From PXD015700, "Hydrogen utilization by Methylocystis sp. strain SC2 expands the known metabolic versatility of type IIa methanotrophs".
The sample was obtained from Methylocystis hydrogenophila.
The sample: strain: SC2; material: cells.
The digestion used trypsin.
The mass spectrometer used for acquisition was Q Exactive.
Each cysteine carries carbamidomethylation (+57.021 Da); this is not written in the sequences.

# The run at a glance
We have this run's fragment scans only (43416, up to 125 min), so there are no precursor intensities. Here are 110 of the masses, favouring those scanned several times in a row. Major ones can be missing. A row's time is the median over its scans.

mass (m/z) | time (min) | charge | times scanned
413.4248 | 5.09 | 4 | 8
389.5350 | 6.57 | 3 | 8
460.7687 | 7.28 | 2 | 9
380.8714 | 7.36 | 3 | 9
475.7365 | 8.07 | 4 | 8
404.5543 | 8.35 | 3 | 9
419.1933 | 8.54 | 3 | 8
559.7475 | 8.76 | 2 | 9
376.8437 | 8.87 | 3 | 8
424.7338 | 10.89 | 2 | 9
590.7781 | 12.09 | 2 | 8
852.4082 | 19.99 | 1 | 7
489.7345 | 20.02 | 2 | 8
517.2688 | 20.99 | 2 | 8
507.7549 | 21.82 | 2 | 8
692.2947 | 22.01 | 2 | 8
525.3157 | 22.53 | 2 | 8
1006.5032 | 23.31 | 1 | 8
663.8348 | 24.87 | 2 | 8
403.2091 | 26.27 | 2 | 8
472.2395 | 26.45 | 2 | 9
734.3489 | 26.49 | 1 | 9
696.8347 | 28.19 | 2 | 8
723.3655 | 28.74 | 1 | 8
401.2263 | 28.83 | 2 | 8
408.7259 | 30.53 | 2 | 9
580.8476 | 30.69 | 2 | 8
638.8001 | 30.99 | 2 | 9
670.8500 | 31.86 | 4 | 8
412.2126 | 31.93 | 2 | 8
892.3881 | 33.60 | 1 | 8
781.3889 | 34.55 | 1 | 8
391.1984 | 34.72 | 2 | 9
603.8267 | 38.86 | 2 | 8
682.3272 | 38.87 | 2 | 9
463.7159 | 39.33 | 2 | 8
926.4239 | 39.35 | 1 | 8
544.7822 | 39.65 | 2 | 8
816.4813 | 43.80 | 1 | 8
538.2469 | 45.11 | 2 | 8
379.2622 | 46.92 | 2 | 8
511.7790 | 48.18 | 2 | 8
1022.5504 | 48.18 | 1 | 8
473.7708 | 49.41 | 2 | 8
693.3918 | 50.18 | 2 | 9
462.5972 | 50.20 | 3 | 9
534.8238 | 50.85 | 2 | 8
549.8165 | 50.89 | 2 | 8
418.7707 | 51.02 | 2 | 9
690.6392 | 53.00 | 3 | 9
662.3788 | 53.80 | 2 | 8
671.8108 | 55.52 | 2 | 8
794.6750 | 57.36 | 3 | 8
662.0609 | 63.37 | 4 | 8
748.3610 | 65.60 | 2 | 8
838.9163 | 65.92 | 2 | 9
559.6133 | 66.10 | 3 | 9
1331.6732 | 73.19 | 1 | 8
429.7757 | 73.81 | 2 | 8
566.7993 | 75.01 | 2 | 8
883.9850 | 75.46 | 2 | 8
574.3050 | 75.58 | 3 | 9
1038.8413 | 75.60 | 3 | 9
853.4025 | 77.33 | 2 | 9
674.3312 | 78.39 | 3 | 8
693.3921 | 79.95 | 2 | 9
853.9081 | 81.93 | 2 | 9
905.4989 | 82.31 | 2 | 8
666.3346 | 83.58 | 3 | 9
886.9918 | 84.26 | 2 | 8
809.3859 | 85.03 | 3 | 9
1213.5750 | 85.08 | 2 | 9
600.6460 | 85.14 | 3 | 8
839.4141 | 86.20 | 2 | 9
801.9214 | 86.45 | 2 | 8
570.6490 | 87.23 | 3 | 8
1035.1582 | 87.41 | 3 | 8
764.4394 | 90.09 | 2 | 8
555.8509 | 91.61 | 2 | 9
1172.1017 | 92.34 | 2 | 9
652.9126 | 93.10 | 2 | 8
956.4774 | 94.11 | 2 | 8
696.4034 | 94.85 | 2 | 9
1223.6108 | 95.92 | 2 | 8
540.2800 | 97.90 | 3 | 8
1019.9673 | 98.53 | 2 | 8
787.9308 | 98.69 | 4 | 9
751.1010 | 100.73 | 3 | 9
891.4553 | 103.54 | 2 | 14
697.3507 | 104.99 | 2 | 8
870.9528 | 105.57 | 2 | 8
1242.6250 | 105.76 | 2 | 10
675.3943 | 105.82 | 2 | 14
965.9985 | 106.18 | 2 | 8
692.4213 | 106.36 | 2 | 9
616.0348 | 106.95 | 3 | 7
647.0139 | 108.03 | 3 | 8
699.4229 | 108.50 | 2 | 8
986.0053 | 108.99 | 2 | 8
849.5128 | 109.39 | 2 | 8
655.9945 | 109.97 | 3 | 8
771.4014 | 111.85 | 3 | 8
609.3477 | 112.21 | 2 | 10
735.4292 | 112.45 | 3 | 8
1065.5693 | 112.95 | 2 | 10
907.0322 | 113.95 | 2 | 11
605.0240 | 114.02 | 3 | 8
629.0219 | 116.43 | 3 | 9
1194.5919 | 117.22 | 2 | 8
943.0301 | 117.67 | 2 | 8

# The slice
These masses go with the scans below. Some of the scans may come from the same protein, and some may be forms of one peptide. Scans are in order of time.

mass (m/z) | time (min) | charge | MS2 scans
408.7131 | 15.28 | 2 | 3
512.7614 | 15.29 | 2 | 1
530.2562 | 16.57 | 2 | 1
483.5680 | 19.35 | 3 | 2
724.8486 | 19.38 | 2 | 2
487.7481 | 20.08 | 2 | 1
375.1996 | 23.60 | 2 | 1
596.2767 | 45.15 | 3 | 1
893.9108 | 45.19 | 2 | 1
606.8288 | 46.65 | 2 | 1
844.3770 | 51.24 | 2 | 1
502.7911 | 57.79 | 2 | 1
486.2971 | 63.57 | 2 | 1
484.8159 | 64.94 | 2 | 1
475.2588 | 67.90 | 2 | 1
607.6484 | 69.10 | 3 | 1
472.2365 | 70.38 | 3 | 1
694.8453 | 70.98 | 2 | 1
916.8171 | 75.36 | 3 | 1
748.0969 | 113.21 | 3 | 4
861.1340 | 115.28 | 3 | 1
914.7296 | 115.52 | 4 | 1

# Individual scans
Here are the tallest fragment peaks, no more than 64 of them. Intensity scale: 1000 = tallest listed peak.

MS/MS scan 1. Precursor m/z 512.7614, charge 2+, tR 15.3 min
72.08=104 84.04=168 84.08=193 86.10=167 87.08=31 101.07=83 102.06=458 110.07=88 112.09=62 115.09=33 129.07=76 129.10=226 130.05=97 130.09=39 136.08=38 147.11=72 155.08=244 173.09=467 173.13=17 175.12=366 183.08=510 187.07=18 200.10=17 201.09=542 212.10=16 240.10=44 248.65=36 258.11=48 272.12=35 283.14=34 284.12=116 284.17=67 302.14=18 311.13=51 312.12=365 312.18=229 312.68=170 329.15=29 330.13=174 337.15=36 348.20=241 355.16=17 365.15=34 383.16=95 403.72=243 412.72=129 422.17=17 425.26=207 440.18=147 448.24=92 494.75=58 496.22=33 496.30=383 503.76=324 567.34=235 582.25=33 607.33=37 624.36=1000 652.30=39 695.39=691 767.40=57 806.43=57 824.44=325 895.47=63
Fragment matches: 175.12 -> y(1) +R, 312.18 -> y(2) +H, 425.26 -> y(3) +L, 496.30 -> y(4) +A, 567.34 -> y(5) +A, 284.17 -> y(5)++, 624.36 -> y(6) +G, 312.68 -> y(6)++, 695.39 -> y(7) +A, 348.20 -> y(7)++, 824.44 -> y(8) +E, 412.72 -> y(8)++, 895.47 -> y(9) +A, 448.24 -> y(9)++, 201.09 -> b(2) +EA, 330.13 -> b(3) +E, 607.33 -> y(6)-NH3, 806.43 -> y(8)-H2O, 403.72 -> y(8)-H2O++, 183.08 -> b(2)-H2O, 312.12 -> b(3)-H2O, 383.16 -> b(4)-H2O, 440.18 -> b(5)-H2O, 582.25 -> b(7)-H2O, 102.06 -> a(1), 173.09 -> a(2), 302.14 -> a(3), 503.76 -> precursor-H2O++, 101.07 -> internal AG-CO, 129.07 -> internal AG, 200.10 -> internal AGA, 240.10 -> internal EAG-H2O, 258.11 -> internal EAG, 272.12 -> internal AEA, 329.15 -> internal AEAG, 84.04 -> immonium E-H2O, 86.10 -> immonium L/I, 110.07 -> immonium H, 112.09 -> immonium R-NH3
Best candidate: EAEAGAALHR
Match probability: 99%
Next best: -
From: Chromosome partition protein Smc (smc, A0A3G8M406, Methylocystis rosea)

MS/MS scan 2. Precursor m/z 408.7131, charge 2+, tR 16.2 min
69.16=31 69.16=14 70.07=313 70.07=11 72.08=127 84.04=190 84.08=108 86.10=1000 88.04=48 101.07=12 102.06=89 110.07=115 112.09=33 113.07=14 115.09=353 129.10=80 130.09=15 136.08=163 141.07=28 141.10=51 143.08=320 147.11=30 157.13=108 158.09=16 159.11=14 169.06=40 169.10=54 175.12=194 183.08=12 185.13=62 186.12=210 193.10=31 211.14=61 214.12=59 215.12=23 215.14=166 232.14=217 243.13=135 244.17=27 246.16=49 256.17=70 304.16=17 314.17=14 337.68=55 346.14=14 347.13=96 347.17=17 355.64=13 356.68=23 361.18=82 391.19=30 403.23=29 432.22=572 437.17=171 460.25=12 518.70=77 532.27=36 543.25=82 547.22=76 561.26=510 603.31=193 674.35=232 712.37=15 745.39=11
Fragment matches: 175.12 -> y(1) +R, 232.14 -> y(2) +G, 361.18 -> y(3) +E, 432.22 -> y(4) +A, 561.26 -> y(5) +E, 674.35 -> y(6) +L, 337.68 -> y(6)++, 745.39 -> y(7) +A, 143.08 -> b(2) +AA, 256.17 -> b(3) +L, 158.09 -> y(1)-NH3, 543.25 -> y(5)-H2O, 115.09 -> a(2), 157.13 -> internal AL-CO, 185.13 -> internal AL, 215.14 -> internal LE-CO, 243.13 -> internal LE, 314.17 -> internal ALE, 84.04 -> immonium E-H2O, 86.10 -> immonium L/I, 102.06 -> immonium E, 112.09 -> immonium R-NH3
Best candidate: AALEAEGR
Match probability: 99%
Next best: -
From: Glutamate--tRNA ligase (gltX, A0ABX6EJR6, Methylocystis rosea)

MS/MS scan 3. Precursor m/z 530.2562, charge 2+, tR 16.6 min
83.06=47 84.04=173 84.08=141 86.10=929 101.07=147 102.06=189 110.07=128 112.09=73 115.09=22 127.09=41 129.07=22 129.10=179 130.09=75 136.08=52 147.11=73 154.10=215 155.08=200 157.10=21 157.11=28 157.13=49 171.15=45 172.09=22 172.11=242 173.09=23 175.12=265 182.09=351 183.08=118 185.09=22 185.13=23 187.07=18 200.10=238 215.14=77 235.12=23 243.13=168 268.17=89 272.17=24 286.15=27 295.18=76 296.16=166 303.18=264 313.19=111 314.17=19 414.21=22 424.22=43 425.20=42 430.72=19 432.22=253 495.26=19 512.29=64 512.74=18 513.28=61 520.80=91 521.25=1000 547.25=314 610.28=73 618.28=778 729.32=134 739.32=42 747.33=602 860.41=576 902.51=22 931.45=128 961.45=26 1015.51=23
Fragment matches: 175.12 -> y(1) +R, 303.18 -> y(2) +Q, 432.22 -> y(3) +E, 547.25 -> y(4) +D, 618.28 -> y(5) +A, 747.33 -> y(6) +E, 860.41 -> y(7) +L, 931.45 -> y(8) +A, 200.10 -> b(2) +QA, 313.19 -> b(3) +L, 157.11 -> y(1)-H2O, 286.15 -> y(2)-NH3, 414.21 -> y(3)-H2O, 729.32 -> y(6)-H2O, 182.09 -> b(2)-H2O, 183.08 -> b(2)-NH3, 295.18 -> b(3)-H2O, 296.16 -> b(3)-NH3, 424.22 -> b(4)-H2O, 425.20 -> b(4)-NH3, 610.28 -> b(6)-H2O, 739.32 -> b(7)-H2O, 101.07 -> a(1), 172.11 -> a(2), 521.25 -> precursor-H2O++, 157.13 -> internal AL-CO, 185.13 -> internal AL, 187.07 -> internal AD, 215.14 -> internal LE-CO, 243.13 -> internal LE, 314.17 -> internal ALE, 84.04 -> immonium E-H2O, 86.10 -> immonium L/I, 102.06 -> immonium E, 112.09 -> immonium R-NH3
Best candidate: QALEADEQR
Match probability: 99%
Next best: -
From: Chromosome partition protein Smc (smc, A0A3G8M406, Methylocystis rosea)

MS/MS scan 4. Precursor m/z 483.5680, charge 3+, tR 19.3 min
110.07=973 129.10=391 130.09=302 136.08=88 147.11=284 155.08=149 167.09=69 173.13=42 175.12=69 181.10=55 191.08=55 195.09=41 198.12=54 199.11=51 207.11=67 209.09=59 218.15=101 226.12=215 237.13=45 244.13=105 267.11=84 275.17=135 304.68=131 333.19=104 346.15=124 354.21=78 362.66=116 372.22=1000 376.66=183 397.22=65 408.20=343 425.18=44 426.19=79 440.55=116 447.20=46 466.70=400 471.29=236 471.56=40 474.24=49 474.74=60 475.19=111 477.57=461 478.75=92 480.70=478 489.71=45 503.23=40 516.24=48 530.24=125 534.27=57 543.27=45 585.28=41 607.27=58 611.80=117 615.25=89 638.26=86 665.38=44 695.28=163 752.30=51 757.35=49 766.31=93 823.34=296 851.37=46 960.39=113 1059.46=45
Fragment matches: 147.11 -> y(1) +K, 218.15 -> y(2) +A, 275.17 -> y(3) +G, 372.22 -> y(4) +P, 471.29 -> y(5) +V, 304.68 -> y(6)++ +H, 665.38 -> y(7) +G, 333.19 -> y(7)++, 397.22 -> y(9)++ +GA, 478.75 -> y(10)++ +Y, 543.27 -> y(11)++ +E, 611.80 -> y(12)++ +H, 408.20 -> y(12)+++, 440.55 -> y(13)+++ +P, 489.71 -> b(9)++, 129.10 -> y(1)-H2O, 130.09 -> y(1)-NH3, 354.21 -> y(4)-H2O, 534.27 -> y(11)-H2O++, 209.09 -> b(2)-H2O, 346.15 -> b(3)-H2O, 475.19 -> b(4)-H2O, 638.26 -> b(5)-H2O, 695.28 -> b(6)-H2O, 766.31 -> b(7)-H2O, 823.34 -> b(8)-H2O, 960.39 -> b(9)-H2O, 480.70 -> b(9)-H2O++, 1059.46 -> b(10)-H2O, 530.24 -> b(10)-H2O++, 607.27 -> b(12)-H2O++, 199.11 -> a(2), 477.57 -> precursor-H2O+++, 155.08 -> internal PG, 167.09 -> internal GH-CO, 195.09 -> internal GH, 226.12 -> internal PGA, 237.13 -> internal HV, 267.11 -> internal HE, 110.07 -> immonium H, 136.08 -> immonium Y
Best candidate: EPHEYGAGHVPGAK
Match probability: 99%
Next best: -
From: Rhodanese-like domain-containing protein (EHO51_14260, A0A3G8M7Q5, Methylocystis rosea)

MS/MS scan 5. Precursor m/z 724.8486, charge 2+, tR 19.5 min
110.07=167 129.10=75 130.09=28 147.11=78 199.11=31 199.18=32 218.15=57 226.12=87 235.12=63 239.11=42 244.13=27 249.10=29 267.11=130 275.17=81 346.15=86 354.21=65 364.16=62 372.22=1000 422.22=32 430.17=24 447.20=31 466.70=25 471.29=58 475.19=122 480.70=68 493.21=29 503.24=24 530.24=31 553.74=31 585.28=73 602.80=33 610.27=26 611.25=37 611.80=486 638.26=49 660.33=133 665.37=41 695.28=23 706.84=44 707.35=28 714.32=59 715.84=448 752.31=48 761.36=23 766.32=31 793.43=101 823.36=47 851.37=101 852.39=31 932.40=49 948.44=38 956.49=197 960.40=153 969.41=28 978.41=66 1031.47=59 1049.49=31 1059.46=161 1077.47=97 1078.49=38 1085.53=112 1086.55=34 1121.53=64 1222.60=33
Same neutral mass as scan 4, in a different charge state and at about the same time. Recurring here: that scan's y(1), y(2), y(3), y(4), y(5), y(7) and y(12)++.
Fragment matches: 147.11 -> y(1) +K, 218.15 -> y(2) +A, 275.17 -> y(3) +G, 372.22 -> y(4) +P, 471.29 -> y(5) +V, 665.37 -> y(7) +GH, 793.43 -> y(9) +GA, 956.49 -> y(10) +Y, 1085.53 -> y(11) +E, 1222.60 -> y(12) +H, 611.80 -> y(12)++, 660.33 -> y(13)++ +P, 364.16 -> b(3) +EPH, 493.21 -> b(4) +E, 978.41 -> b(9), 1077.47 -> b(10) +V, 129.10 -> y(1)-H2O, 130.09 -> y(1)-NH3, 354.21 -> y(4)-H2O, 602.80 -> y(12)-H2O++, 346.15 -> b(3)-H2O, 475.19 -> b(4)-H2O, 638.26 -> b(5)-H2O, 695.28 -> b(6)-H2O, 766.32 -> b(7)-H2O, 960.40 -> b(9)-H2O, 480.70 -> b(9)-H2O++, 1059.46 -> b(10)-H2O, 530.24 -> b(10)-H2O++, 199.11 -> a(2), 715.84 -> precursor-H2O++, 226.12 -> internal PGA, 235.12 -> internal PH, 239.11 -> internal HE-CO, 249.10 -> internal HE-H2O, 267.11 -> internal HE, 430.17 -> internal HEY, 110.07 -> immonium H
Best candidate: EPHEYGAGHVPGAK
Match probability: 99%
Next best: -
From: Rhodanese-like domain-containing protein (EHO51_14260, A0A3G8M7Q5, Methylocystis rosea)

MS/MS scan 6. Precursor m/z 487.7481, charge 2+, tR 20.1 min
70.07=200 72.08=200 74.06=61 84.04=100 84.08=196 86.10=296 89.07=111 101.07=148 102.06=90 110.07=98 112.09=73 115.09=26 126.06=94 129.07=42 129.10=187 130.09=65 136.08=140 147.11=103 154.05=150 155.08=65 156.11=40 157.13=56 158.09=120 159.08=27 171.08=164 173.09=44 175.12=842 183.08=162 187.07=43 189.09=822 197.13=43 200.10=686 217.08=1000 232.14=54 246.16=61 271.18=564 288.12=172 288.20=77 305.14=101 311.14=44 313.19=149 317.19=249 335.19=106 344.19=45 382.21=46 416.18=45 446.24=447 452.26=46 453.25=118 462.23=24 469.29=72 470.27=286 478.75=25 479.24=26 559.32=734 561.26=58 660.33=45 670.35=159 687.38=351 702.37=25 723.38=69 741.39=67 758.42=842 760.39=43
Fragment matches: 175.12 -> y(1) +R, 246.16 -> y(2) +A, 317.19 -> y(3) +A, 446.24 -> y(4) +E, 559.32 -> y(5) +L, 687.38 -> y(6) +Q, 344.19 -> y(6)++, 758.42 -> y(7) +A, 217.08 -> b(2) +SE, 288.12 -> b(3) +A, 416.18 -> b(4) +Q, 158.09 -> y(1)-NH3, 670.35 -> y(6)-NH3, 335.19 -> y(6)-H2O++, 741.39 -> y(7)-NH3, 189.09 -> a(2), 478.75 -> precursor-H2O++, 200.10 -> internal AQ, 313.19 -> internal AQL, 84.04 -> immonium E-H2O, 86.10 -> immonium L/I, 101.07 -> immonium Q, 102.06 -> immonium E, 112.09 -> immonium R-NH3, 479.24 -> precursor-H2O++ M+1
Best candidate: SEAQLEAAR
Match probability: 99%
Next best: -
From: Chromosome partition protein Smc (smc, A0A3G8M406, Methylocystis rosea)

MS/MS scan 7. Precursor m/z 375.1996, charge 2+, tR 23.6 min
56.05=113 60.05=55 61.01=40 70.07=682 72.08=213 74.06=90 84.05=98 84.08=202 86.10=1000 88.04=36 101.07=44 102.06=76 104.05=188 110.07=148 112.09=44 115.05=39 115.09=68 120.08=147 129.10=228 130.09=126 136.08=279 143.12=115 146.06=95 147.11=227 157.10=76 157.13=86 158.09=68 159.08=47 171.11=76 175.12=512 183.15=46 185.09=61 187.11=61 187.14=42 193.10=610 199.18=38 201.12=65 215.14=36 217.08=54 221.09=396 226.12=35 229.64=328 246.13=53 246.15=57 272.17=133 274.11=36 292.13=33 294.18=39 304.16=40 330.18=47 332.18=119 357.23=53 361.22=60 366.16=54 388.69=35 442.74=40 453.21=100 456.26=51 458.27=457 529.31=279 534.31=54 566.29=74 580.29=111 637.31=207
Fragment matches: 175.12 -> y(1) +R, 361.22 -> y(3) +SV, 458.27 -> y(4) +P, 229.64 -> y(4)++, 529.31 -> y(5) +A, 221.09 -> b(2) +GY, 292.13 -> b(3) +A, 158.09 -> y(1)-NH3, 193.10 -> a(2), 157.10 -> internal PS-CO, 185.09 -> internal PS, 187.11 -> internal SV, 60.05 -> immonium S, 70.07 -> immonium P, 72.08 -> immonium V, 112.09 -> immonium R-NH3, 136.08 -> immonium Y
Best candidate: GYAPSVR
Match probability: 90%
Next best: -
From: Uroporphyrinogen-III C-methyltransferase (cobA, A0A3G8M439, Methylocystis rosea)

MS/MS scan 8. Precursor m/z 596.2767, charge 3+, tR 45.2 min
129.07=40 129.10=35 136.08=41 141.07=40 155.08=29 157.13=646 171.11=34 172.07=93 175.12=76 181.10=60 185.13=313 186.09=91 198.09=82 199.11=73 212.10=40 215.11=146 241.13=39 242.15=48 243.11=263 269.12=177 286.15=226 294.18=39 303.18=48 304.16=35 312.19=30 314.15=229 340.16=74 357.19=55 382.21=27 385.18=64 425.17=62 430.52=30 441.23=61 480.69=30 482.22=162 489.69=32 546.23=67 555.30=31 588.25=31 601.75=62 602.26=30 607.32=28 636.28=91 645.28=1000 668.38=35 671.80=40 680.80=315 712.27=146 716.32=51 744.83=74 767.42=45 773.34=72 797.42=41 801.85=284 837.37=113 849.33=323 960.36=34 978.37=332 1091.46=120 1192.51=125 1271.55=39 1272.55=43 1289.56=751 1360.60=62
Fragment matches: 175.12 -> y(1) +R, 482.22 -> y(3) +FC, 712.27 -> y(5) +DD, 849.33 -> y(6) +H, 425.17 -> y(6)++, 978.37 -> y(7) +E, 489.69 -> y(7)++, 1091.46 -> y(8) +I, 546.23 -> y(8)++, 1192.51 -> y(9) +T, 1289.56 -> y(10) +P, 645.28 -> y(10)++, 1360.60 -> y(11) +A, 680.80 -> y(11)++, 716.32 -> y(12)++ +A, 744.83 -> y(13)++ +G, 773.34 -> y(14)++ +G, 801.85 -> y(15)++ +G, 837.37 -> y(16)++ +A, 185.13 -> b(2) +LA, 242.15 -> b(3) +G, 960.36 -> y(7)-H2O, 480.69 -> y(7)-H2O++, 1271.55 -> y(10)-H2O, 636.28 -> y(10)-H2O++, 671.80 -> y(11)-H2O++, 157.13 -> a(2), 129.07 -> internal AG, 171.11 -> internal PT-CO, 172.07 -> internal GGG, 181.10 -> internal PT-H2O, 186.09 -> internal AGG, 199.11 -> internal PT, 243.11 -> internal AGGG, 294.18 -> internal PTI-H2O, 312.19 -> internal PTI, 441.23 -> internal PTIE, 1272.55 -> y(10)-H2O M+1
Best candidate: LAGGGAAPTIEHDDFCR
Match probability: 99%
Next best: -
From: Rhodanese-like domain-containing protein (EHO51_14260, A0A3G8M7Q5, Methylocystis rosea)

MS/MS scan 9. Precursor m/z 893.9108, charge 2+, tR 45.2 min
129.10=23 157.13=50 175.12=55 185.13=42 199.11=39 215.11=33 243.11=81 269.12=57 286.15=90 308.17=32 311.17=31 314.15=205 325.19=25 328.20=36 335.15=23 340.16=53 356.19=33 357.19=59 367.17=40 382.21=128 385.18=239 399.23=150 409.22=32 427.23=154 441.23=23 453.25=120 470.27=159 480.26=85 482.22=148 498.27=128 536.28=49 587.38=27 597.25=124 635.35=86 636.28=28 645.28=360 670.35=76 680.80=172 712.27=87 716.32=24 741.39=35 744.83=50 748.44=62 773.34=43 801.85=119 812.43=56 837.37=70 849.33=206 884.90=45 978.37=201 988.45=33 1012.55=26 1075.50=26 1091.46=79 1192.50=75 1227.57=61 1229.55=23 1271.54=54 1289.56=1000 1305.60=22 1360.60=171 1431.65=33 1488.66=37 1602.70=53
The same neutral mass as scan 8, in a different charge state and at about the same time. The peaks in common include that scan's y(10)++, y(11), y(11)++, y(12)++, y(13)++, y(14)++, y(15)++ and y(16)++.
Fragment matches: 175.12 -> y(1) +R, 335.15 -> y(2) +C, 482.22 -> y(3) +F, 597.25 -> y(4) +D, 712.27 -> y(5) +D, 849.33 -> y(6) +H, 978.37 -> y(7) +E, 1091.46 -> y(8) +I, 1192.50 -> y(9) +T, 1289.56 -> y(10) +P, 645.28 -> y(10)++, 1360.60 -> y(11) +A, 680.80 -> y(11)++, 1431.65 -> y(12) +A, 716.32 -> y(12)++, 1488.66 -> y(13) +G, 744.83 -> y(13)++, 773.34 -> y(14)++ +G, 1602.70 -> y(15) +G, 801.85 -> y(15)++, 837.37 -> y(16)++ +A, 185.13 -> b(2) +LA, 356.19 -> b(5) +GGG, 427.23 -> b(6) +A, 498.27 -> b(7) +A, 1305.60 -> b(14), 1271.54 -> y(10)-H2O, 636.28 -> y(10)-H2O++, 409.22 -> b(6)-H2O, 480.26 -> b(7)-H2O, 157.13 -> a(2), 328.20 -> a(5), 399.23 -> a(6), 470.27 -> a(7), 884.90 -> precursor-H2O++, 199.11 -> internal PT, 243.11 -> internal AGGG, 441.23 -> internal PTIE
Best candidate: LAGGGAAPTIEHDDFCR
Match probability: 99%
Next best: -
From: Rhodanese-like domain-containing protein (EHO51_14260, A0A3G8M7Q5, Methylocystis rosea)

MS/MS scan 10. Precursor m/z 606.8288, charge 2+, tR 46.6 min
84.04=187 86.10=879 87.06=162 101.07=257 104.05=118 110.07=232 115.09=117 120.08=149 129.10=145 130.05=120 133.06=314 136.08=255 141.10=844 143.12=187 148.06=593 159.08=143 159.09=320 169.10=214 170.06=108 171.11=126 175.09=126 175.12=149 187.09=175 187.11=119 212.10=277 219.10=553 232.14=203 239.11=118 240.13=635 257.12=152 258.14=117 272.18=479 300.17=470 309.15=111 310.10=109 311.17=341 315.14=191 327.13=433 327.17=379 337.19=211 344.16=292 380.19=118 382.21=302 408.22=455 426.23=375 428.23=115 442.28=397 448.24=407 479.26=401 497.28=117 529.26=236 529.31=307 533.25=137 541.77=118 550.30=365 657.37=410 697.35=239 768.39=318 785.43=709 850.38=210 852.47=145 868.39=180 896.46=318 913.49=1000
Fragment matches: 175.12 -> y(1) +R, 232.14 -> y(2) +G, 442.28 -> y(4) +PL, 529.31 -> y(5) +S, 657.37 -> y(6) +Q, 785.43 -> y(7) +Q, 913.49 -> y(8) +Q, 300.17 -> b(2) +IW, 428.23 -> b(3) +Q, 768.39 -> y(7)-NH3, 896.46 -> y(8)-NH3, 448.24 -> y(8)-H2O++, 541.77 -> y(9)-NH3++, 272.18 -> a(2), 344.16 -> internal QQS, 426.23 -> internal QSPL, 84.04 -> immonium Q-NH3, 86.10 -> immonium L/I, 101.07 -> immonium Q, 159.09 -> immonium W
Best candidate: IWQQQSPLGR
Match probability: 99%
Next best: -
From: CDP-diacylglycerol--glycerol-3-phosphate 3-phosphatidyltransferase (pgsA, A0ABX6ECD5, Methylocystis rosea)

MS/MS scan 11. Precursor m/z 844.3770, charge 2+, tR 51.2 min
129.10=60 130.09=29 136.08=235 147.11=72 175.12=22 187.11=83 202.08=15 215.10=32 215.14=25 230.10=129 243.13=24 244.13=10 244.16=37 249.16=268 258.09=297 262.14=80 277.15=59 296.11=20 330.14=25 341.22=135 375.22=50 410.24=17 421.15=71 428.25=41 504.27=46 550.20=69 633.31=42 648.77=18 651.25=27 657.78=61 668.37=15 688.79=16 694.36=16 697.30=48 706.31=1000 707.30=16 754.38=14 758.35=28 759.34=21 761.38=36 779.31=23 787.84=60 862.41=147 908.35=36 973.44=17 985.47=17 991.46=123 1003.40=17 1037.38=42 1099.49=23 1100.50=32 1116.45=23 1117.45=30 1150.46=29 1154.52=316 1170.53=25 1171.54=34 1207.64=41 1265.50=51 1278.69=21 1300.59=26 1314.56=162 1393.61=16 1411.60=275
Fragment matches: 147.11 -> y(1) +K, 262.14 -> y(2) +D, 375.22 -> y(3) +L, 504.27 -> y(4) +E, 633.31 -> y(5) +E, 862.41 -> y(7) +TQ, 991.46 -> y(8) +E, 1154.52 -> y(9) +Y, 1314.56 -> y(10) +C, 657.78 -> y(10)++, 1411.60 -> y(11) +P, 706.31 -> y(11)++, 787.84 -> y(12)++ +Y, 277.15 -> b(2) +LY, 697.30 -> b(5) +PCY, 129.10 -> y(1)-H2O, 130.09 -> y(1)-NH3, 244.13 -> y(2)-H2O, 973.44 -> y(8)-H2O, 648.77 -> y(10)-H2O++, 249.16 -> a(2), 215.14 -> internal EL-CO, 230.10 -> internal PC-CO, 243.13 -> internal EL, 258.09 -> internal PC, 421.15 -> internal YPC, 550.20 -> internal PCYE, 779.31 -> internal PCYETQ, 136.08 -> immonium Y
Best candidate: LYPCYETQEELDK
Match probability: 99%
Next best: -
From: Glutamate--tRNA ligase (gltX, A0ABX6EJR6, Methylocystis rosea)

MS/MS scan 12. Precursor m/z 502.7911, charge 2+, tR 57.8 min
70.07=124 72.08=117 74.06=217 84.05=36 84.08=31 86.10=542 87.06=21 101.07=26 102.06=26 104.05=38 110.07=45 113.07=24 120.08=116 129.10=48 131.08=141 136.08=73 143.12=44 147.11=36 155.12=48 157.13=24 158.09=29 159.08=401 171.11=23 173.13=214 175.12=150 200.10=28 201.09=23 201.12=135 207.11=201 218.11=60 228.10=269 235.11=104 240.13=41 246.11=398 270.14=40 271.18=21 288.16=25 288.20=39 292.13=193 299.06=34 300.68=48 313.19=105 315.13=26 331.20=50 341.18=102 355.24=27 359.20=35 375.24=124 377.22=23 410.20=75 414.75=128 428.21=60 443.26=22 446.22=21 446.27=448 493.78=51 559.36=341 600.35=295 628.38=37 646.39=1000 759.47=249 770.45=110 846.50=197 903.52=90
Fragment matches: 175.12 -> y(1) +R, 288.20 -> y(2) +L, 375.24 -> y(3) +S, 446.27 -> y(4) +A, 559.36 -> y(5) +I, 646.39 -> y(6) +S, 759.47 -> y(7) +L, 846.50 -> y(8) +S, 903.52 -> y(9) +G, 159.08 -> b(2) +TG, 246.11 -> b(3) +S, 359.20 -> b(4) +L, 446.22 -> b(5) +S, 158.09 -> y(1)-NH3, 271.18 -> y(2)-NH3, 628.38 -> y(6)-H2O, 414.75 -> y(8)-H2O++, 443.26 -> y(9)-H2O++, 228.10 -> b(3)-H2O, 341.18 -> b(4)-H2O, 428.21 -> b(5)-H2O, 74.06 -> a(1), 131.08 -> a(2), 218.11 -> a(3), 331.20 -> a(4), 493.78 -> precursor-H2O++, 173.13 -> internal SL-CO, 201.12 -> internal SL, 270.14 -> internal SLS-H2O, 288.16 -> internal SLS, 86.10 -> immonium L/I
Best candidate: TGSLSIASLR
Match probability: 99%
Next best: -
From: Glutamate--tRNA ligase (gltX, A0ABX6EJR6, Methylocystis rosea)

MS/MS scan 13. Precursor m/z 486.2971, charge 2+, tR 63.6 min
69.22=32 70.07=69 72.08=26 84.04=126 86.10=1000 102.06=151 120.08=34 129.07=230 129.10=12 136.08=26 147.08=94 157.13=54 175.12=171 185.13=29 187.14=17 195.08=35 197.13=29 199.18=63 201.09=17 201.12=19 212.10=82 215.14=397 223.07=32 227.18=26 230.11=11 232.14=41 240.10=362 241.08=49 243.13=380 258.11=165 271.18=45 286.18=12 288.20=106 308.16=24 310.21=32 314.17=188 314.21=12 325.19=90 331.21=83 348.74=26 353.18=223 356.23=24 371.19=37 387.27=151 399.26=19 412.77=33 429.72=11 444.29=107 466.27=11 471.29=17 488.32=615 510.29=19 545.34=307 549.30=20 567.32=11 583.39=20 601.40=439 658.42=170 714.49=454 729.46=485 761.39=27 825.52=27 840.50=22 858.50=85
Fragment matches: 175.12 -> y(1) +R, 232.14 -> y(2) +G, 331.21 -> y(3) +V, 444.29 -> y(4) +I, 545.34 -> y(5) +T, 658.42 -> y(6) +L, 729.46 -> y(7) +A, 858.50 -> y(8) +E, 243.13 -> b(2) +LE, 314.17 -> b(3) +A, 356.23 -> y(7)-H2O++, 840.50 -> y(8)-H2O, 510.29 -> b(5)-H2O, 215.14 -> a(2), 286.18 -> a(3), 157.13 -> internal AL-CO, 185.13 -> internal AL, 201.09 -> internal EA, 314.21 -> internal TIV, 399.26 -> internal ALTI, 72.08 -> immonium V, 84.04 -> immonium E-H2O, 86.10 -> immonium L/I, 102.06 -> immonium E
Best candidate: LEALTIVGR
Match probability: 99%
Next best: -
From: Glutamate--tRNA ligase (gltX, A0ABX6EJR6, Methylocystis rosea)
Likely also present: EQLLTVIR/2 at m/z 486.30, with 258.11 -> b(2), 288.20 -> y(2), 371.19 -> b(3), 387.27 -> y(3), 488.32 -> y(4), 601.40 -> y(5), 714.49 -> y(6)

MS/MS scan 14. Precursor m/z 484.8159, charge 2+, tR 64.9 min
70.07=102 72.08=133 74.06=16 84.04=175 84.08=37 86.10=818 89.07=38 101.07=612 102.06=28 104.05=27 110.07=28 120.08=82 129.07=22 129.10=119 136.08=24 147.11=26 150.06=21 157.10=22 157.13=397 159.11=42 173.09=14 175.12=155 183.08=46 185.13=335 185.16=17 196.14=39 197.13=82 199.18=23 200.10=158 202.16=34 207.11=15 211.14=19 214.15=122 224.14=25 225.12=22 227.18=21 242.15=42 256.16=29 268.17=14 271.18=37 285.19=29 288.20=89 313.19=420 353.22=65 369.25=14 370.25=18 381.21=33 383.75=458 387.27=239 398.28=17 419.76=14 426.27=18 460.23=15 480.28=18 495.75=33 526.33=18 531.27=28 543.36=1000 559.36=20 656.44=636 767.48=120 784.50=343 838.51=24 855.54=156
Fragment matches: 175.12 -> y(1) +R, 288.20 -> y(2) +L, 387.27 -> y(3) +V, 543.36 -> y(5) +GV, 656.44 -> y(6) +I, 784.50 -> y(7) +Q, 855.54 -> y(8) +A, 185.13 -> b(2) +LA, 313.19 -> b(3) +Q, 426.27 -> b(4) +I, 271.18 -> y(2)-NH3, 370.25 -> y(3)-NH3, 526.33 -> y(5)-NH3, 767.48 -> y(7)-NH3, 838.51 -> y(8)-NH3, 419.76 -> y(8)-NH3++, 157.13 -> a(2), 285.19 -> a(3), 398.28 -> a(4), 129.10 -> internal GV-CO, 157.10 -> internal GV, 200.10 -> internal AQ, 214.15 -> internal QI-CO, 242.15 -> internal QI, 256.16 -> internal GVV, 369.25 -> internal IGVV, 72.08 -> immonium V, 84.04 -> immonium Q-NH3, 86.10 -> immonium L/I, 101.07 -> immonium Q
Best candidate: LAQIGVVLR
Match probability: 99%
Next best: -
From: Chromosome partition protein Smc (smc, A0A3G8M406, Methylocystis rosea)

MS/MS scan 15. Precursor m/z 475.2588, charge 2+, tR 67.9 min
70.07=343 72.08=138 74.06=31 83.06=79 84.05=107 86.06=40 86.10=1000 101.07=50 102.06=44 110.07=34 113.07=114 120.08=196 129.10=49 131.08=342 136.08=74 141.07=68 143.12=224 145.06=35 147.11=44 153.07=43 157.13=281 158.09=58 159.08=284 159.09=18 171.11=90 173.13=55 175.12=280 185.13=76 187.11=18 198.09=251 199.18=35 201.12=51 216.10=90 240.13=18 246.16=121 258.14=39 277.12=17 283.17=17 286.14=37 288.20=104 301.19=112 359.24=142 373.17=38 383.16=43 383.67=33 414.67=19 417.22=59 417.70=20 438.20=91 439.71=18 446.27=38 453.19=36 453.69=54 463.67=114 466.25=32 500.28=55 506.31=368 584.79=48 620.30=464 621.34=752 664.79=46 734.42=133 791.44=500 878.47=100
Fragment matches: 175.12 -> y(1) +R, 246.16 -> y(2) +A, 359.24 -> y(3) +L, 506.31 -> y(4) +F, 621.34 -> y(5) +D, 734.42 -> y(6) +L, 791.44 -> y(7) +G, 878.47 -> y(8) +S, 159.08 -> b(2) +AS, 216.10 -> b(3) +G, 158.09 -> y(1)-NH3, 141.07 -> b(2)-H2O, 198.09 -> b(3)-H2O, 131.08 -> a(2), 466.25 -> precursor-H2O++, 143.12 -> internal GL-CO, 145.06 -> internal SG, 157.13 -> internal LA-CO, 171.11 -> internal GL, 185.13 -> internal LA, 240.13 -> internal SGL-H2O, 258.14 -> internal SGL, 286.14 -> internal GLD, 373.17 -> internal SGLD, 86.10 -> immonium L/I, 120.08 -> immonium F
Best candidate: ASGLDFLAR
Match probability: 99%
Next best: -
From: Uroporphyrinogen-III C-methyltransferase (cobA, A0A3G8M439, Methylocystis rosea)

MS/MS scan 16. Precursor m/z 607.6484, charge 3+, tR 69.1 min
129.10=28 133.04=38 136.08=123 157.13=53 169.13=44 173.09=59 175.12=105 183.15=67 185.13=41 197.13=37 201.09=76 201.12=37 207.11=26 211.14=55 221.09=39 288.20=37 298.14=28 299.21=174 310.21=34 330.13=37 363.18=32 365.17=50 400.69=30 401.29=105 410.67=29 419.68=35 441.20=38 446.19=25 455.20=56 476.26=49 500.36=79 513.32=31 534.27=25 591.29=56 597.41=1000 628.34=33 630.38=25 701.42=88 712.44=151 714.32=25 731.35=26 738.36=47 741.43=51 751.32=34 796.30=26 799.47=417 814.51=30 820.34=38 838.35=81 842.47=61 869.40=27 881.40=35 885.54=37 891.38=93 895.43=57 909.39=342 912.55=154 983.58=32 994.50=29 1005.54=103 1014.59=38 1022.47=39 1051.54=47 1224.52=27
Fragment matches: 175.12 -> y(1) +R, 288.20 -> y(2) +I, 401.29 -> y(3) +L, 500.36 -> y(4) +V, 597.41 -> y(5) +P, 299.21 -> y(5)++, 712.44 -> y(6) +D, 799.47 -> y(7) +S, 912.55 -> y(8) +L, 983.58 -> y(9) +A, 363.18 -> b(4), 476.26 -> b(5) +I, 591.29 -> b(6) +D, 751.32 -> b(7) +C, 838.35 -> b(8) +S, 419.68 -> b(8)++, 909.39 -> b(9) +A, 455.20 -> b(9)++, 1022.47 -> b(10) +L, 1224.52 -> b(12) +SD, 820.34 -> b(8)-H2O, 410.67 -> b(8)-H2O++, 891.38 -> b(9)-H2O, 446.19 -> b(9)-H2O++, 881.40 -> a(9), 157.13 -> internal AL-CO, 169.13 -> internal PV-CO, 185.13 -> internal AL, 197.13 -> internal PV, 201.12 -> internal LS, 310.21 -> internal PVL, 534.27 -> internal PAHID, 133.04 -> immonium C(cam)
Best candidate: GPAHIDCSALSDPVLIR
Match probability: 99%
Next best: -
From: Glutamate--tRNA ligase (gltX, A0ABX6EJR6, Methylocystis rosea)
Likely also present: PLYTIDGIAPR/2 at m/z 608.34, with 211.14 -> b(2), 513.32 -> y(5), 628.34 -> y(6), 741.43 -> y(7), 842.47 -> y(8), 1005.54 -> y(9)

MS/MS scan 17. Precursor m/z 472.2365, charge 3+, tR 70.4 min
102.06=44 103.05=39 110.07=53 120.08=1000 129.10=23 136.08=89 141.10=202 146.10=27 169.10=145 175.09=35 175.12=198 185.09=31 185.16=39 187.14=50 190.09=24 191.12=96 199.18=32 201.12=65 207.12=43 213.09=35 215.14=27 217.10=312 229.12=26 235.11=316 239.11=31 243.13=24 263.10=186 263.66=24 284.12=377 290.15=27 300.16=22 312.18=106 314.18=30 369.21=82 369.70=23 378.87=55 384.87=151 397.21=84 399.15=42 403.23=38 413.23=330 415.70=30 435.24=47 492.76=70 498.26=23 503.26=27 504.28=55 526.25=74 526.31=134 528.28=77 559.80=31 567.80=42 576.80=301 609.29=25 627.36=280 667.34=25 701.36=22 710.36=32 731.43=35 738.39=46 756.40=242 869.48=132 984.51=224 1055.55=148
Fragment matches: 175.12 -> y(1) +R, 312.18 -> y(2) +H, 413.23 -> y(3) +T, 207.12 -> y(3)++, 526.31 -> y(4) +L, 263.66 -> y(4)++, 627.36 -> y(5) +T, 314.18 -> y(5)++, 756.40 -> y(6) +E, 869.48 -> y(7) +L, 435.24 -> y(7)++, 984.51 -> y(8) +D, 492.76 -> y(8)++, 1055.55 -> y(9) +A, 528.28 -> y(9)++, 576.80 -> y(10)++ +P, 384.87 -> y(10)+++, 263.10 -> b(2) +FD, 738.39 -> y(6)-H2O, 369.70 -> y(6)-H2O++, 567.80 -> y(10)-H2O++, 235.11 -> a(2), 141.10 -> internal PA-CO, 169.10 -> internal PA, 185.09 -> internal DP-CO, 187.14 -> internal TL-CO, 201.12 -> internal DL-CO, 213.09 -> internal DP, 215.14 -> internal TL, 229.12 -> internal DL, 239.11 -> internal TH, 243.13 -> internal LE, 284.12 -> internal DPA, 300.16 -> internal ADL, 397.21 -> internal PADL, 399.15 -> internal DPAD, 526.25 -> internal PADLE, 102.06 -> immonium E, 110.07 -> immonium H, 120.08 -> immonium F
Best candidate: FDPADLETLTHR
Match probability: 99%
Next best: -
From: Glutamate--tRNA ligase (gltX, A0ABX6EJR6, Methylocystis rosea)

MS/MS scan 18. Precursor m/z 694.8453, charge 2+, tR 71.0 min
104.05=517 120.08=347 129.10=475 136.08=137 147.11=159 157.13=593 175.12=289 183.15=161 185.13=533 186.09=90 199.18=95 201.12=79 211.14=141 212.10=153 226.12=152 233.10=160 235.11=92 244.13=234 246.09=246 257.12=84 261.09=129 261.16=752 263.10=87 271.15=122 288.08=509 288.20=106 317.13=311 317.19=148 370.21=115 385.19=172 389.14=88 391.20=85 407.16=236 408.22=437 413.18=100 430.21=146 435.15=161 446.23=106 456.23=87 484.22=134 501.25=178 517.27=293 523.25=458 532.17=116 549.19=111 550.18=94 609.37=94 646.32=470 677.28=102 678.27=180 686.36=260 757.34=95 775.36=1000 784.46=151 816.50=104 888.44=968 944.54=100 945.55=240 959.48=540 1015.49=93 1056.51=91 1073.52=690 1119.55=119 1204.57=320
Fragment matches: 175.12 -> y(1) +R, 317.19 -> y(3) +AA, 446.23 -> y(4) +E, 517.27 -> y(5) +A, 646.32 -> y(6) +E, 775.36 -> y(7) +E, 888.44 -> y(8) +L, 959.48 -> y(9) +A, 1073.52 -> y(10) +N, 1204.57 -> y(11) +M, 185.13 -> b(2) +AL, 430.21 -> b(4) +MN, 501.25 -> b(5) +A, 757.34 -> y(7)-H2O, 413.18 -> b(4)-NH3, 484.22 -> b(5)-NH3, 157.13 -> a(2), 186.09 -> internal NA, 246.09 -> internal MN, 317.13 -> internal MNA, 104.05 -> immonium M
Best candidate: ALMNALEEAEAAR
Match probability: 99%
Next best: -
From: Chromosome partition protein Smc (smc, A0A3G8M406, Methylocystis rosea)

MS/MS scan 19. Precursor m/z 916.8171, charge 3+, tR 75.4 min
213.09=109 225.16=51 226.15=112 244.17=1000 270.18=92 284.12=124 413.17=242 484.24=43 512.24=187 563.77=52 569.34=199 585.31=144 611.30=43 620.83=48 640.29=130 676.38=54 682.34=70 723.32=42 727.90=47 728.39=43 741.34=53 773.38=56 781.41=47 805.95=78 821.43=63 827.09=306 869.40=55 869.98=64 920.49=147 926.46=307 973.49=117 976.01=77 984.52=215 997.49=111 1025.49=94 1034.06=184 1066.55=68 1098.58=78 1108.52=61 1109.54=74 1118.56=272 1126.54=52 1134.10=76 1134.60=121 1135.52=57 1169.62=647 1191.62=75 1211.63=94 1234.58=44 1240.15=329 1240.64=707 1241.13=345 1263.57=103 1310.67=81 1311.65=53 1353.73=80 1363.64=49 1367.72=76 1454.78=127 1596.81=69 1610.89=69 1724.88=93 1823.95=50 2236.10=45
Fragment matches: nothing assigned
Best candidate: no peptide assigned

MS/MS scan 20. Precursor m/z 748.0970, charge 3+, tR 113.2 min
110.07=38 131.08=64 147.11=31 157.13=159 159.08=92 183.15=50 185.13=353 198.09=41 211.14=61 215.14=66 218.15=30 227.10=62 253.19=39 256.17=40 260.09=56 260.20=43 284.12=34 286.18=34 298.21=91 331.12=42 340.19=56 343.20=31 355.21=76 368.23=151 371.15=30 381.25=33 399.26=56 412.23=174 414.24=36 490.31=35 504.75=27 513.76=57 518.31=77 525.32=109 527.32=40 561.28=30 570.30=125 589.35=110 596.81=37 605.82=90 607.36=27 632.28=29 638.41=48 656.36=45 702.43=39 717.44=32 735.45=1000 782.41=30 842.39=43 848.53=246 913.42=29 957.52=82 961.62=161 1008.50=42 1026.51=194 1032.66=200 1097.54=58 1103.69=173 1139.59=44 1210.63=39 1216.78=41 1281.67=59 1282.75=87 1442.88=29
Fragment matches: 147.11 -> y(1) +K, 218.15 -> y(2) +A, 355.21 -> y(3) +H, 412.23 -> y(4) +G, 525.32 -> y(5) +I, 735.45 -> y(7) +PL, 368.23 -> y(7)++, 848.53 -> y(8) +L, 961.62 -> y(9) +L, 1032.66 -> y(10) +A, 1103.69 -> y(11) +A, 1216.78 -> y(12) +L, 1442.88 -> y(14) +PE, 185.13 -> b(2) +LA, 298.21 -> b(3) +L, 399.26 -> b(4) +T, 527.32 -> b(6) +GA, 656.36 -> b(7) +E, 1026.51 -> b(11), 1139.59 -> b(12) +L, 1210.63 -> b(13) +A, 1281.67 -> b(14) +A, 381.25 -> b(4)-H2O, 782.41 -> b(9)-H2O, 1008.50 -> b(11)-H2O, 157.13 -> a(2), 131.08 -> internal TG-CO, 159.08 -> internal TG, 183.15 -> internal LP-CO, 211.14 -> internal LP, 215.14 -> internal LT, 227.10 -> internal PE, 256.17 -> internal LAA, 284.12 -> internal GPE, 286.18 -> internal ALT, 340.19 -> internal PEL, 343.20 -> internal ALTG, 371.15 -> internal ESGP, 518.31 -> internal PLIGH, 589.35 -> internal PLIGHA, 110.07 -> immonium H
Best candidate: LALTGAESGPELAALLPLIGHAK
Match probability: 99%
Next best: -
From: a variant or close relative of Glutamate--tRNA ligase (gltX, A0ABX6EJR6, Methylocystis rosea)

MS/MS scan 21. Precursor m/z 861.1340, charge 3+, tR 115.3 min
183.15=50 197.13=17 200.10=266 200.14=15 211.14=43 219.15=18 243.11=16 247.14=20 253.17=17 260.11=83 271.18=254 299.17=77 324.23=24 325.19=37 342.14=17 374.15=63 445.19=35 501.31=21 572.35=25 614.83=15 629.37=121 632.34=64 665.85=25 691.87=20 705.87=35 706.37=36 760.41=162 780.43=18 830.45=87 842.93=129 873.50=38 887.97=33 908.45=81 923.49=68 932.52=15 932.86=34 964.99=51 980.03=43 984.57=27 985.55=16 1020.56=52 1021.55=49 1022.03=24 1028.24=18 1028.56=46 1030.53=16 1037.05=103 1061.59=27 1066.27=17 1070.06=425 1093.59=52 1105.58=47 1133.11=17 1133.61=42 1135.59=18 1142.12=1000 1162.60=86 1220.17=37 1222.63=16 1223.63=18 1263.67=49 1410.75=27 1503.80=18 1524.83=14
Fragment matches: 501.31 -> y(4), 572.35 -> y(5) +A, 629.37 -> y(6) +G, 760.41 -> y(7) +M, 873.50 -> y(8) +I, 1020.56 -> y(9) +F, 1135.59 -> y(10) +D, 1222.63 -> y(11) +S, 1503.80 -> y(14) +PAL, 830.45 -> y(15)++ +R, 887.97 -> y(16)++ +D, 923.49 -> y(17)++ +A, 980.03 -> y(18)++ +L, 1037.05 -> y(19)++ +N, 1093.59 -> y(20)++ +I, 1142.12 -> y(21)++ +P, 1220.17 -> y(23)++ +GV, 200.10 -> b(3) +AAG, 299.17 -> b(4) +V, 1133.11 -> y(21)-H2O++, 1133.61 -> y(21)-NH3++, 271.18 -> a(4), 183.15 -> internal PI-CO, 197.13 -> internal VP, 211.14 -> internal PI, 260.11 -> internal MGA, 325.19 -> internal PIN, 1223.63 -> y(11) M+1
Best candidate: AAGVPINLADRPALSDFIMGAIVNR
Match probability: 99%
Next best: -
From: Uroporphyrinogen-III C-methyltransferase (cobA, A0A3G8M439, Methylocystis rosea)

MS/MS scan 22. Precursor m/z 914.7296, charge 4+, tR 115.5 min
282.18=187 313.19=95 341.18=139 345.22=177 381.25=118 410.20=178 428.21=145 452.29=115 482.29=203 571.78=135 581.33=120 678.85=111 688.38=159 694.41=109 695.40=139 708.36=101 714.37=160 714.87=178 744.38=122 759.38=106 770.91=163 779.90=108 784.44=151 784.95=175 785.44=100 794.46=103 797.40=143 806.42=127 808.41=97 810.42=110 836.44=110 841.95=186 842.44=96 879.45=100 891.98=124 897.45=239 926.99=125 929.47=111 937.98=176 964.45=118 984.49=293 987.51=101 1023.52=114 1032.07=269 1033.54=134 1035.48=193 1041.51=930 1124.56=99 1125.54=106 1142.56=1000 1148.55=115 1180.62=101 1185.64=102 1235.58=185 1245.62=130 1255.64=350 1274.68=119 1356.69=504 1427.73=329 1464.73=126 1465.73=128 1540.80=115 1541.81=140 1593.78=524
Fragment matches: 345.22 -> y(3) +AVR, 482.29 -> y(4) +H, 695.40 -> y(6) +NV, 810.42 -> y(7) +D, 897.45 -> y(8) +S, 984.49 -> y(9) +S, 1041.51 -> y(10) +G, 1142.56 -> y(11) +T, 571.78 -> y(11)++, 1255.64 -> y(12) +L, 1356.69 -> y(13) +T, 678.85 -> y(13)++, 1427.73 -> y(14) +A, 714.37 -> y(14)++, 1540.80 -> y(15) +L, 770.91 -> y(15)++, 806.42 -> y(16)++ +A, 841.95 -> y(17)++ +A, 926.99 -> y(19)++ +AV, 1032.07 -> y(21)++ +PL, 688.38 -> y(21)+++, 1464.73 -> b(14), 1593.78 -> b(15) +E, 797.40 -> b(15)++, 937.98 -> b(18)++ +PLA, 987.51 -> b(19)++ +V, 879.45 -> y(8)-H2O, 1124.56 -> y(11)-H2O, 1125.54 -> y(11)-NH3, 341.18 -> b(4)-H2O, 428.21 -> b(5)-H2O, 929.47 -> b(18)-NH3++, 282.18 -> internal PLA, 313.19 -> internal AVAA, 381.25 -> internal PLAV, 452.29 -> internal PLAVA, 714.87 -> y(14)++ M+1, 1465.73 -> b(14) M+1, 1541.81 -> y(15) M+1
Best candidate: TGSLSIASLREEGYEPLAVAALATLTGSSDNVHAVR
Match probability: 99%
Next best: -
From: Glutamate--tRNA ligase (gltX, A0ABX6EJR6, Methylocystis rosea)

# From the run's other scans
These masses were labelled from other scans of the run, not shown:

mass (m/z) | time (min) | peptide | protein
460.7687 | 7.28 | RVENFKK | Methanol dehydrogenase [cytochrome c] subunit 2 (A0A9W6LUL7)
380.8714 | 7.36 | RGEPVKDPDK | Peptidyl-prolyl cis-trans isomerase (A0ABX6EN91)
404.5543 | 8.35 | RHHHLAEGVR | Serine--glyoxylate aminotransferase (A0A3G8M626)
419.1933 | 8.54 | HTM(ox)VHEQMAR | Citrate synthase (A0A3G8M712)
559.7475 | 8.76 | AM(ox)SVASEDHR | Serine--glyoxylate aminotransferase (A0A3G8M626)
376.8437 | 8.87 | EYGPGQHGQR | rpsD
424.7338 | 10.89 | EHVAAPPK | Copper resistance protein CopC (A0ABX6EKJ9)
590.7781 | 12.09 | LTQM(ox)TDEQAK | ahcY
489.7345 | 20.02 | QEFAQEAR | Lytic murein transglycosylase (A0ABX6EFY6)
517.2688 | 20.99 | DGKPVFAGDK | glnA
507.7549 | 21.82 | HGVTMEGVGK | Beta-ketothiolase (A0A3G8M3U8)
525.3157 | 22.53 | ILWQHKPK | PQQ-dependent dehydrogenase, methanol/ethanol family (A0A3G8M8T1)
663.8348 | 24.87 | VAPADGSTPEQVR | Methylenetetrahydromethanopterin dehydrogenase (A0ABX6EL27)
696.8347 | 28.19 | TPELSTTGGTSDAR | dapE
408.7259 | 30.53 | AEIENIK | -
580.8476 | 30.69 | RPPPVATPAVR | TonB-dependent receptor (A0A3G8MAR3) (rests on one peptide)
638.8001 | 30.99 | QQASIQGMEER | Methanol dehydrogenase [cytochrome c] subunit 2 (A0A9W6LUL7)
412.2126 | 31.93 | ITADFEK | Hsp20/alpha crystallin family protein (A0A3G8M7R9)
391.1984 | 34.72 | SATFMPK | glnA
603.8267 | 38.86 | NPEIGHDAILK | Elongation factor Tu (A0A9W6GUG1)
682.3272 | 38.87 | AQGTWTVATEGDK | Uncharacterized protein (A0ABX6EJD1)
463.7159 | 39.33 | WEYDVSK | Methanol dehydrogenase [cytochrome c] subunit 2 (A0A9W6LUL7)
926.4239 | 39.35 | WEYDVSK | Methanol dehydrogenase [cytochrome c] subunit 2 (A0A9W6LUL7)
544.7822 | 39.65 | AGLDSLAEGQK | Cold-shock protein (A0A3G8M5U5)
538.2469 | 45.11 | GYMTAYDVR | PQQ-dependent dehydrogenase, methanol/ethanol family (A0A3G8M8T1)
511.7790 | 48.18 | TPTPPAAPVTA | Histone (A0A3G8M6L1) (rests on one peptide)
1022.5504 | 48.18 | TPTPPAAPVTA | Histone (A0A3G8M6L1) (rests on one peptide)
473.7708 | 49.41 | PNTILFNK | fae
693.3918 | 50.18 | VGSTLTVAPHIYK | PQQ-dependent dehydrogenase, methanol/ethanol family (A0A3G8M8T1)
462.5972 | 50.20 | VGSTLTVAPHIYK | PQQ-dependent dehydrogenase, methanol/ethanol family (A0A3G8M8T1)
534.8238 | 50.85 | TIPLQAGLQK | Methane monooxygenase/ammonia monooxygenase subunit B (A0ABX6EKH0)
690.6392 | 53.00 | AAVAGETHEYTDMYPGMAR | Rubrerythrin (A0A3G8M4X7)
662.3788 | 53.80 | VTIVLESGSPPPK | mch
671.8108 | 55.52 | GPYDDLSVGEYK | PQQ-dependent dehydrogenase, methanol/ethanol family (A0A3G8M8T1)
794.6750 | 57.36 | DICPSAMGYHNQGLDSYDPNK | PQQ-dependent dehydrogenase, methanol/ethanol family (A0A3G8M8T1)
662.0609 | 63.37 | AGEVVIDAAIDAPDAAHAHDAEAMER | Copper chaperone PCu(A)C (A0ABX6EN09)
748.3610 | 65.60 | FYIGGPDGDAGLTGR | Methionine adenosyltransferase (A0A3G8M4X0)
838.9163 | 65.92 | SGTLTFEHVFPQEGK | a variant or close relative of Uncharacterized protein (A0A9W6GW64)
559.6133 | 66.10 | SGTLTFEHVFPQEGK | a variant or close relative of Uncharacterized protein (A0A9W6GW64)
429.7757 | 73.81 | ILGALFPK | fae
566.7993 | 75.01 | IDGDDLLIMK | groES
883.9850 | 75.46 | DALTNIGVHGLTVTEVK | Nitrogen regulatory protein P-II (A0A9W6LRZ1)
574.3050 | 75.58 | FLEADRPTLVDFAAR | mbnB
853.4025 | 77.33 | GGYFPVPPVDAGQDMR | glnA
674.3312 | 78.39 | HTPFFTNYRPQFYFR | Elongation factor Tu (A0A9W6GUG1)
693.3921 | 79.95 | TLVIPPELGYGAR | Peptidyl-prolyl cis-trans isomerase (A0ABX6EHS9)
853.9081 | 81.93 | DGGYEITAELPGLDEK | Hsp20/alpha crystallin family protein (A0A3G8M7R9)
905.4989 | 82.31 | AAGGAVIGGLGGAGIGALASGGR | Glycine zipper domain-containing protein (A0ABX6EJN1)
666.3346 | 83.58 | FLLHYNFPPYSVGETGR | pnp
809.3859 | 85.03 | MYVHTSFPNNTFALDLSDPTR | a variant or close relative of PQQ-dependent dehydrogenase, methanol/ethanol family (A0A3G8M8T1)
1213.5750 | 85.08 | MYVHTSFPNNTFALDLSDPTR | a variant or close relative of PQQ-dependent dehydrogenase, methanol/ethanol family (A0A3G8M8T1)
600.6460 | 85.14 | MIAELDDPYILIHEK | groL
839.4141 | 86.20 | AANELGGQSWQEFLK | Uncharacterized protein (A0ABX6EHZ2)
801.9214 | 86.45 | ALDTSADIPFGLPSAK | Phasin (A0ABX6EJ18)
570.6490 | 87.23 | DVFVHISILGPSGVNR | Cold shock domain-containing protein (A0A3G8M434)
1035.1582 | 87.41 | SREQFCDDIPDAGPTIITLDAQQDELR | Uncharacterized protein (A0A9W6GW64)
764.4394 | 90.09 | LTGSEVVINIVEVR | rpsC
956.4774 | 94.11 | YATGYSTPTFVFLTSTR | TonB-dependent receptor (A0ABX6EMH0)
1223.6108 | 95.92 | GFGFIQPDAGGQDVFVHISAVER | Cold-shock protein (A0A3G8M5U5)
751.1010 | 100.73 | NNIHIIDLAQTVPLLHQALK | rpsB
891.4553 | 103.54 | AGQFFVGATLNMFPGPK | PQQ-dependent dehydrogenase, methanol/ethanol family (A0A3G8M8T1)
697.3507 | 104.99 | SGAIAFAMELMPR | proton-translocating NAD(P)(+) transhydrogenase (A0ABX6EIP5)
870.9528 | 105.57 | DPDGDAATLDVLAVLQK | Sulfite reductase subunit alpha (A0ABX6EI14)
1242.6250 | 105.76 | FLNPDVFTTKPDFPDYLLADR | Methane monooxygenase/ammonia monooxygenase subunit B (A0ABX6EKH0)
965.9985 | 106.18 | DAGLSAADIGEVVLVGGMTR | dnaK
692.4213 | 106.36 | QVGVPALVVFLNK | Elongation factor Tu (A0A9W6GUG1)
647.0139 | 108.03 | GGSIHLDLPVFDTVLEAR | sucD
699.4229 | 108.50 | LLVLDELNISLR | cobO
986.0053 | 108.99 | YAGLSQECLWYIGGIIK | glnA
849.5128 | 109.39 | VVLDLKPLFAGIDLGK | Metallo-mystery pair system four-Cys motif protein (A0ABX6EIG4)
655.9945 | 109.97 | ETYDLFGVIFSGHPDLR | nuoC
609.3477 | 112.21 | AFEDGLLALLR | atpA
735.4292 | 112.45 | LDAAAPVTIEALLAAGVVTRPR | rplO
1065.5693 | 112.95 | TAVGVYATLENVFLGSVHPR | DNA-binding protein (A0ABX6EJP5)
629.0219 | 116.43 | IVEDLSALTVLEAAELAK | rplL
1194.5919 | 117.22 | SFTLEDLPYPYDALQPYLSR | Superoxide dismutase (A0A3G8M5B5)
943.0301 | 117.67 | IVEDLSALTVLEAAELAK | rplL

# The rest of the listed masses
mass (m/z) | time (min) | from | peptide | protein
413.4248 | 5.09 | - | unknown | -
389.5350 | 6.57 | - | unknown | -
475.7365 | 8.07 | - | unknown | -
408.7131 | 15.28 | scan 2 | AALEAEGR | gltX
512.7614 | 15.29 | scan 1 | EAEAGAALHR | smc
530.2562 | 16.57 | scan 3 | QALEADEQR | smc
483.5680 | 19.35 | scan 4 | EPHEYGAGHVPGAK | Rhodanese-like domain-containing protein (A0A3G8M7Q5)
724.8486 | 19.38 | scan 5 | EPHEYGAGHVPGAK | Rhodanese-like domain-containing protein (A0A3G8M7Q5)
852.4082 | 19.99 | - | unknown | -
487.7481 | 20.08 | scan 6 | SEAQLEAAR | smc
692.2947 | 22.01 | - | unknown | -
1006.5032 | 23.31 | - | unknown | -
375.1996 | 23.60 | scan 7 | GYAPSVR | cobA
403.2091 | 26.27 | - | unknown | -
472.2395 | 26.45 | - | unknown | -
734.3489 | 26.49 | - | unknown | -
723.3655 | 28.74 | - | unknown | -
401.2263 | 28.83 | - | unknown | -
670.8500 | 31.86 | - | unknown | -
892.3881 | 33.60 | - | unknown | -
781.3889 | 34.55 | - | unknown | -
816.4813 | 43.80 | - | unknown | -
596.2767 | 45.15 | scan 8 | LAGGGAAPTIEHDDFCR | Rhodanese-like domain-containing protein (A0A3G8M7Q5)
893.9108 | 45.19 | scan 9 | LAGGGAAPTIEHDDFCR | Rhodanese-like domain-containing protein (A0A3G8M7Q5)
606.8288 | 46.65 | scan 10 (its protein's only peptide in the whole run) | IWQQQSPLGR | pgsA (rests on one peptide)
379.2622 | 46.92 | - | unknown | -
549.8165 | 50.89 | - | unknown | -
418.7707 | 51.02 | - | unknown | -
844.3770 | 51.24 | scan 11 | LYPCYETQEELDK | gltX
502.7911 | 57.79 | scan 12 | TGSLSIASLR | gltX
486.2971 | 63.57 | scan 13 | LEALTIVGR | gltX
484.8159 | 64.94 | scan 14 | LAQIGVVLR | smc
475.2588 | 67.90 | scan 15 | ASGLDFLAR | cobA
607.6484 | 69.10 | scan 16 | GPAHIDCSALSDPVLIR | gltX
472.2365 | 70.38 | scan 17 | FDPADLETLTHR | gltX
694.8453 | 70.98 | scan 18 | ALMNALEEAEAAR | smc
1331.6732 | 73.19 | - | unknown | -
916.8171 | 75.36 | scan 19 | unknown | -
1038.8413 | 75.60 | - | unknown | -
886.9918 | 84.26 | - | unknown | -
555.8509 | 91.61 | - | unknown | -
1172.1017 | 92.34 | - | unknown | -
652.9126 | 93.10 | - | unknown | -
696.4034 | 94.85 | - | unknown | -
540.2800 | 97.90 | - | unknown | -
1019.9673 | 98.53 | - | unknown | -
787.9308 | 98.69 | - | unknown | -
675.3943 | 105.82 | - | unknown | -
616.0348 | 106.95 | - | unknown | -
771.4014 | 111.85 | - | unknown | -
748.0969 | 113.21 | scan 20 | LALTGAESGPELAALLPLIGHAK | a variant or close relative of gltX
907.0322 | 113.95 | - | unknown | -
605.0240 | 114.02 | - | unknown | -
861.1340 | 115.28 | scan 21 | AAGVPINLADRPALSDFIMGAIVNR | cobA
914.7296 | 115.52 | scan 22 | TGSLSIASLREEGYEPLAVAALATLTGSSDNVHAVR | gltX

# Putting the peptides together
- Scans 1, 3, 6, 14 and 18: 5 peptides of Chromosome partition protein Smc (smc, A0A3G8M406, Methylocystis rosea). These scans cover residues 286-295, 301-309, 579-587, 833-845 and 883-891 of its 1151 residues.
- Scans 2, 11, 12, 13, 16, 17, 20 and 22: 8 peptides of Glutamate--tRNA ligase (gltX, A0ABX6EJR6, Methylocystis rosea) or of its close relatives.
- Scans 4, 5, 8 and 9: 2 peptides of Rhodanese-like domain-containing protein (EHO51_14260, A0A3G8M7Q5, Methylocystis rosea). These scans cover residues 10-26 and 40-53 of its 113 residues.
- Scans 7, 15 and 21: 3 peptides of Uroporphyrinogen-III C-methyltransferase (cobA, A0A3G8M439, Methylocystis rosea). These scans cover residues 111-135, 183-191 and 288-294 of its 469 residues.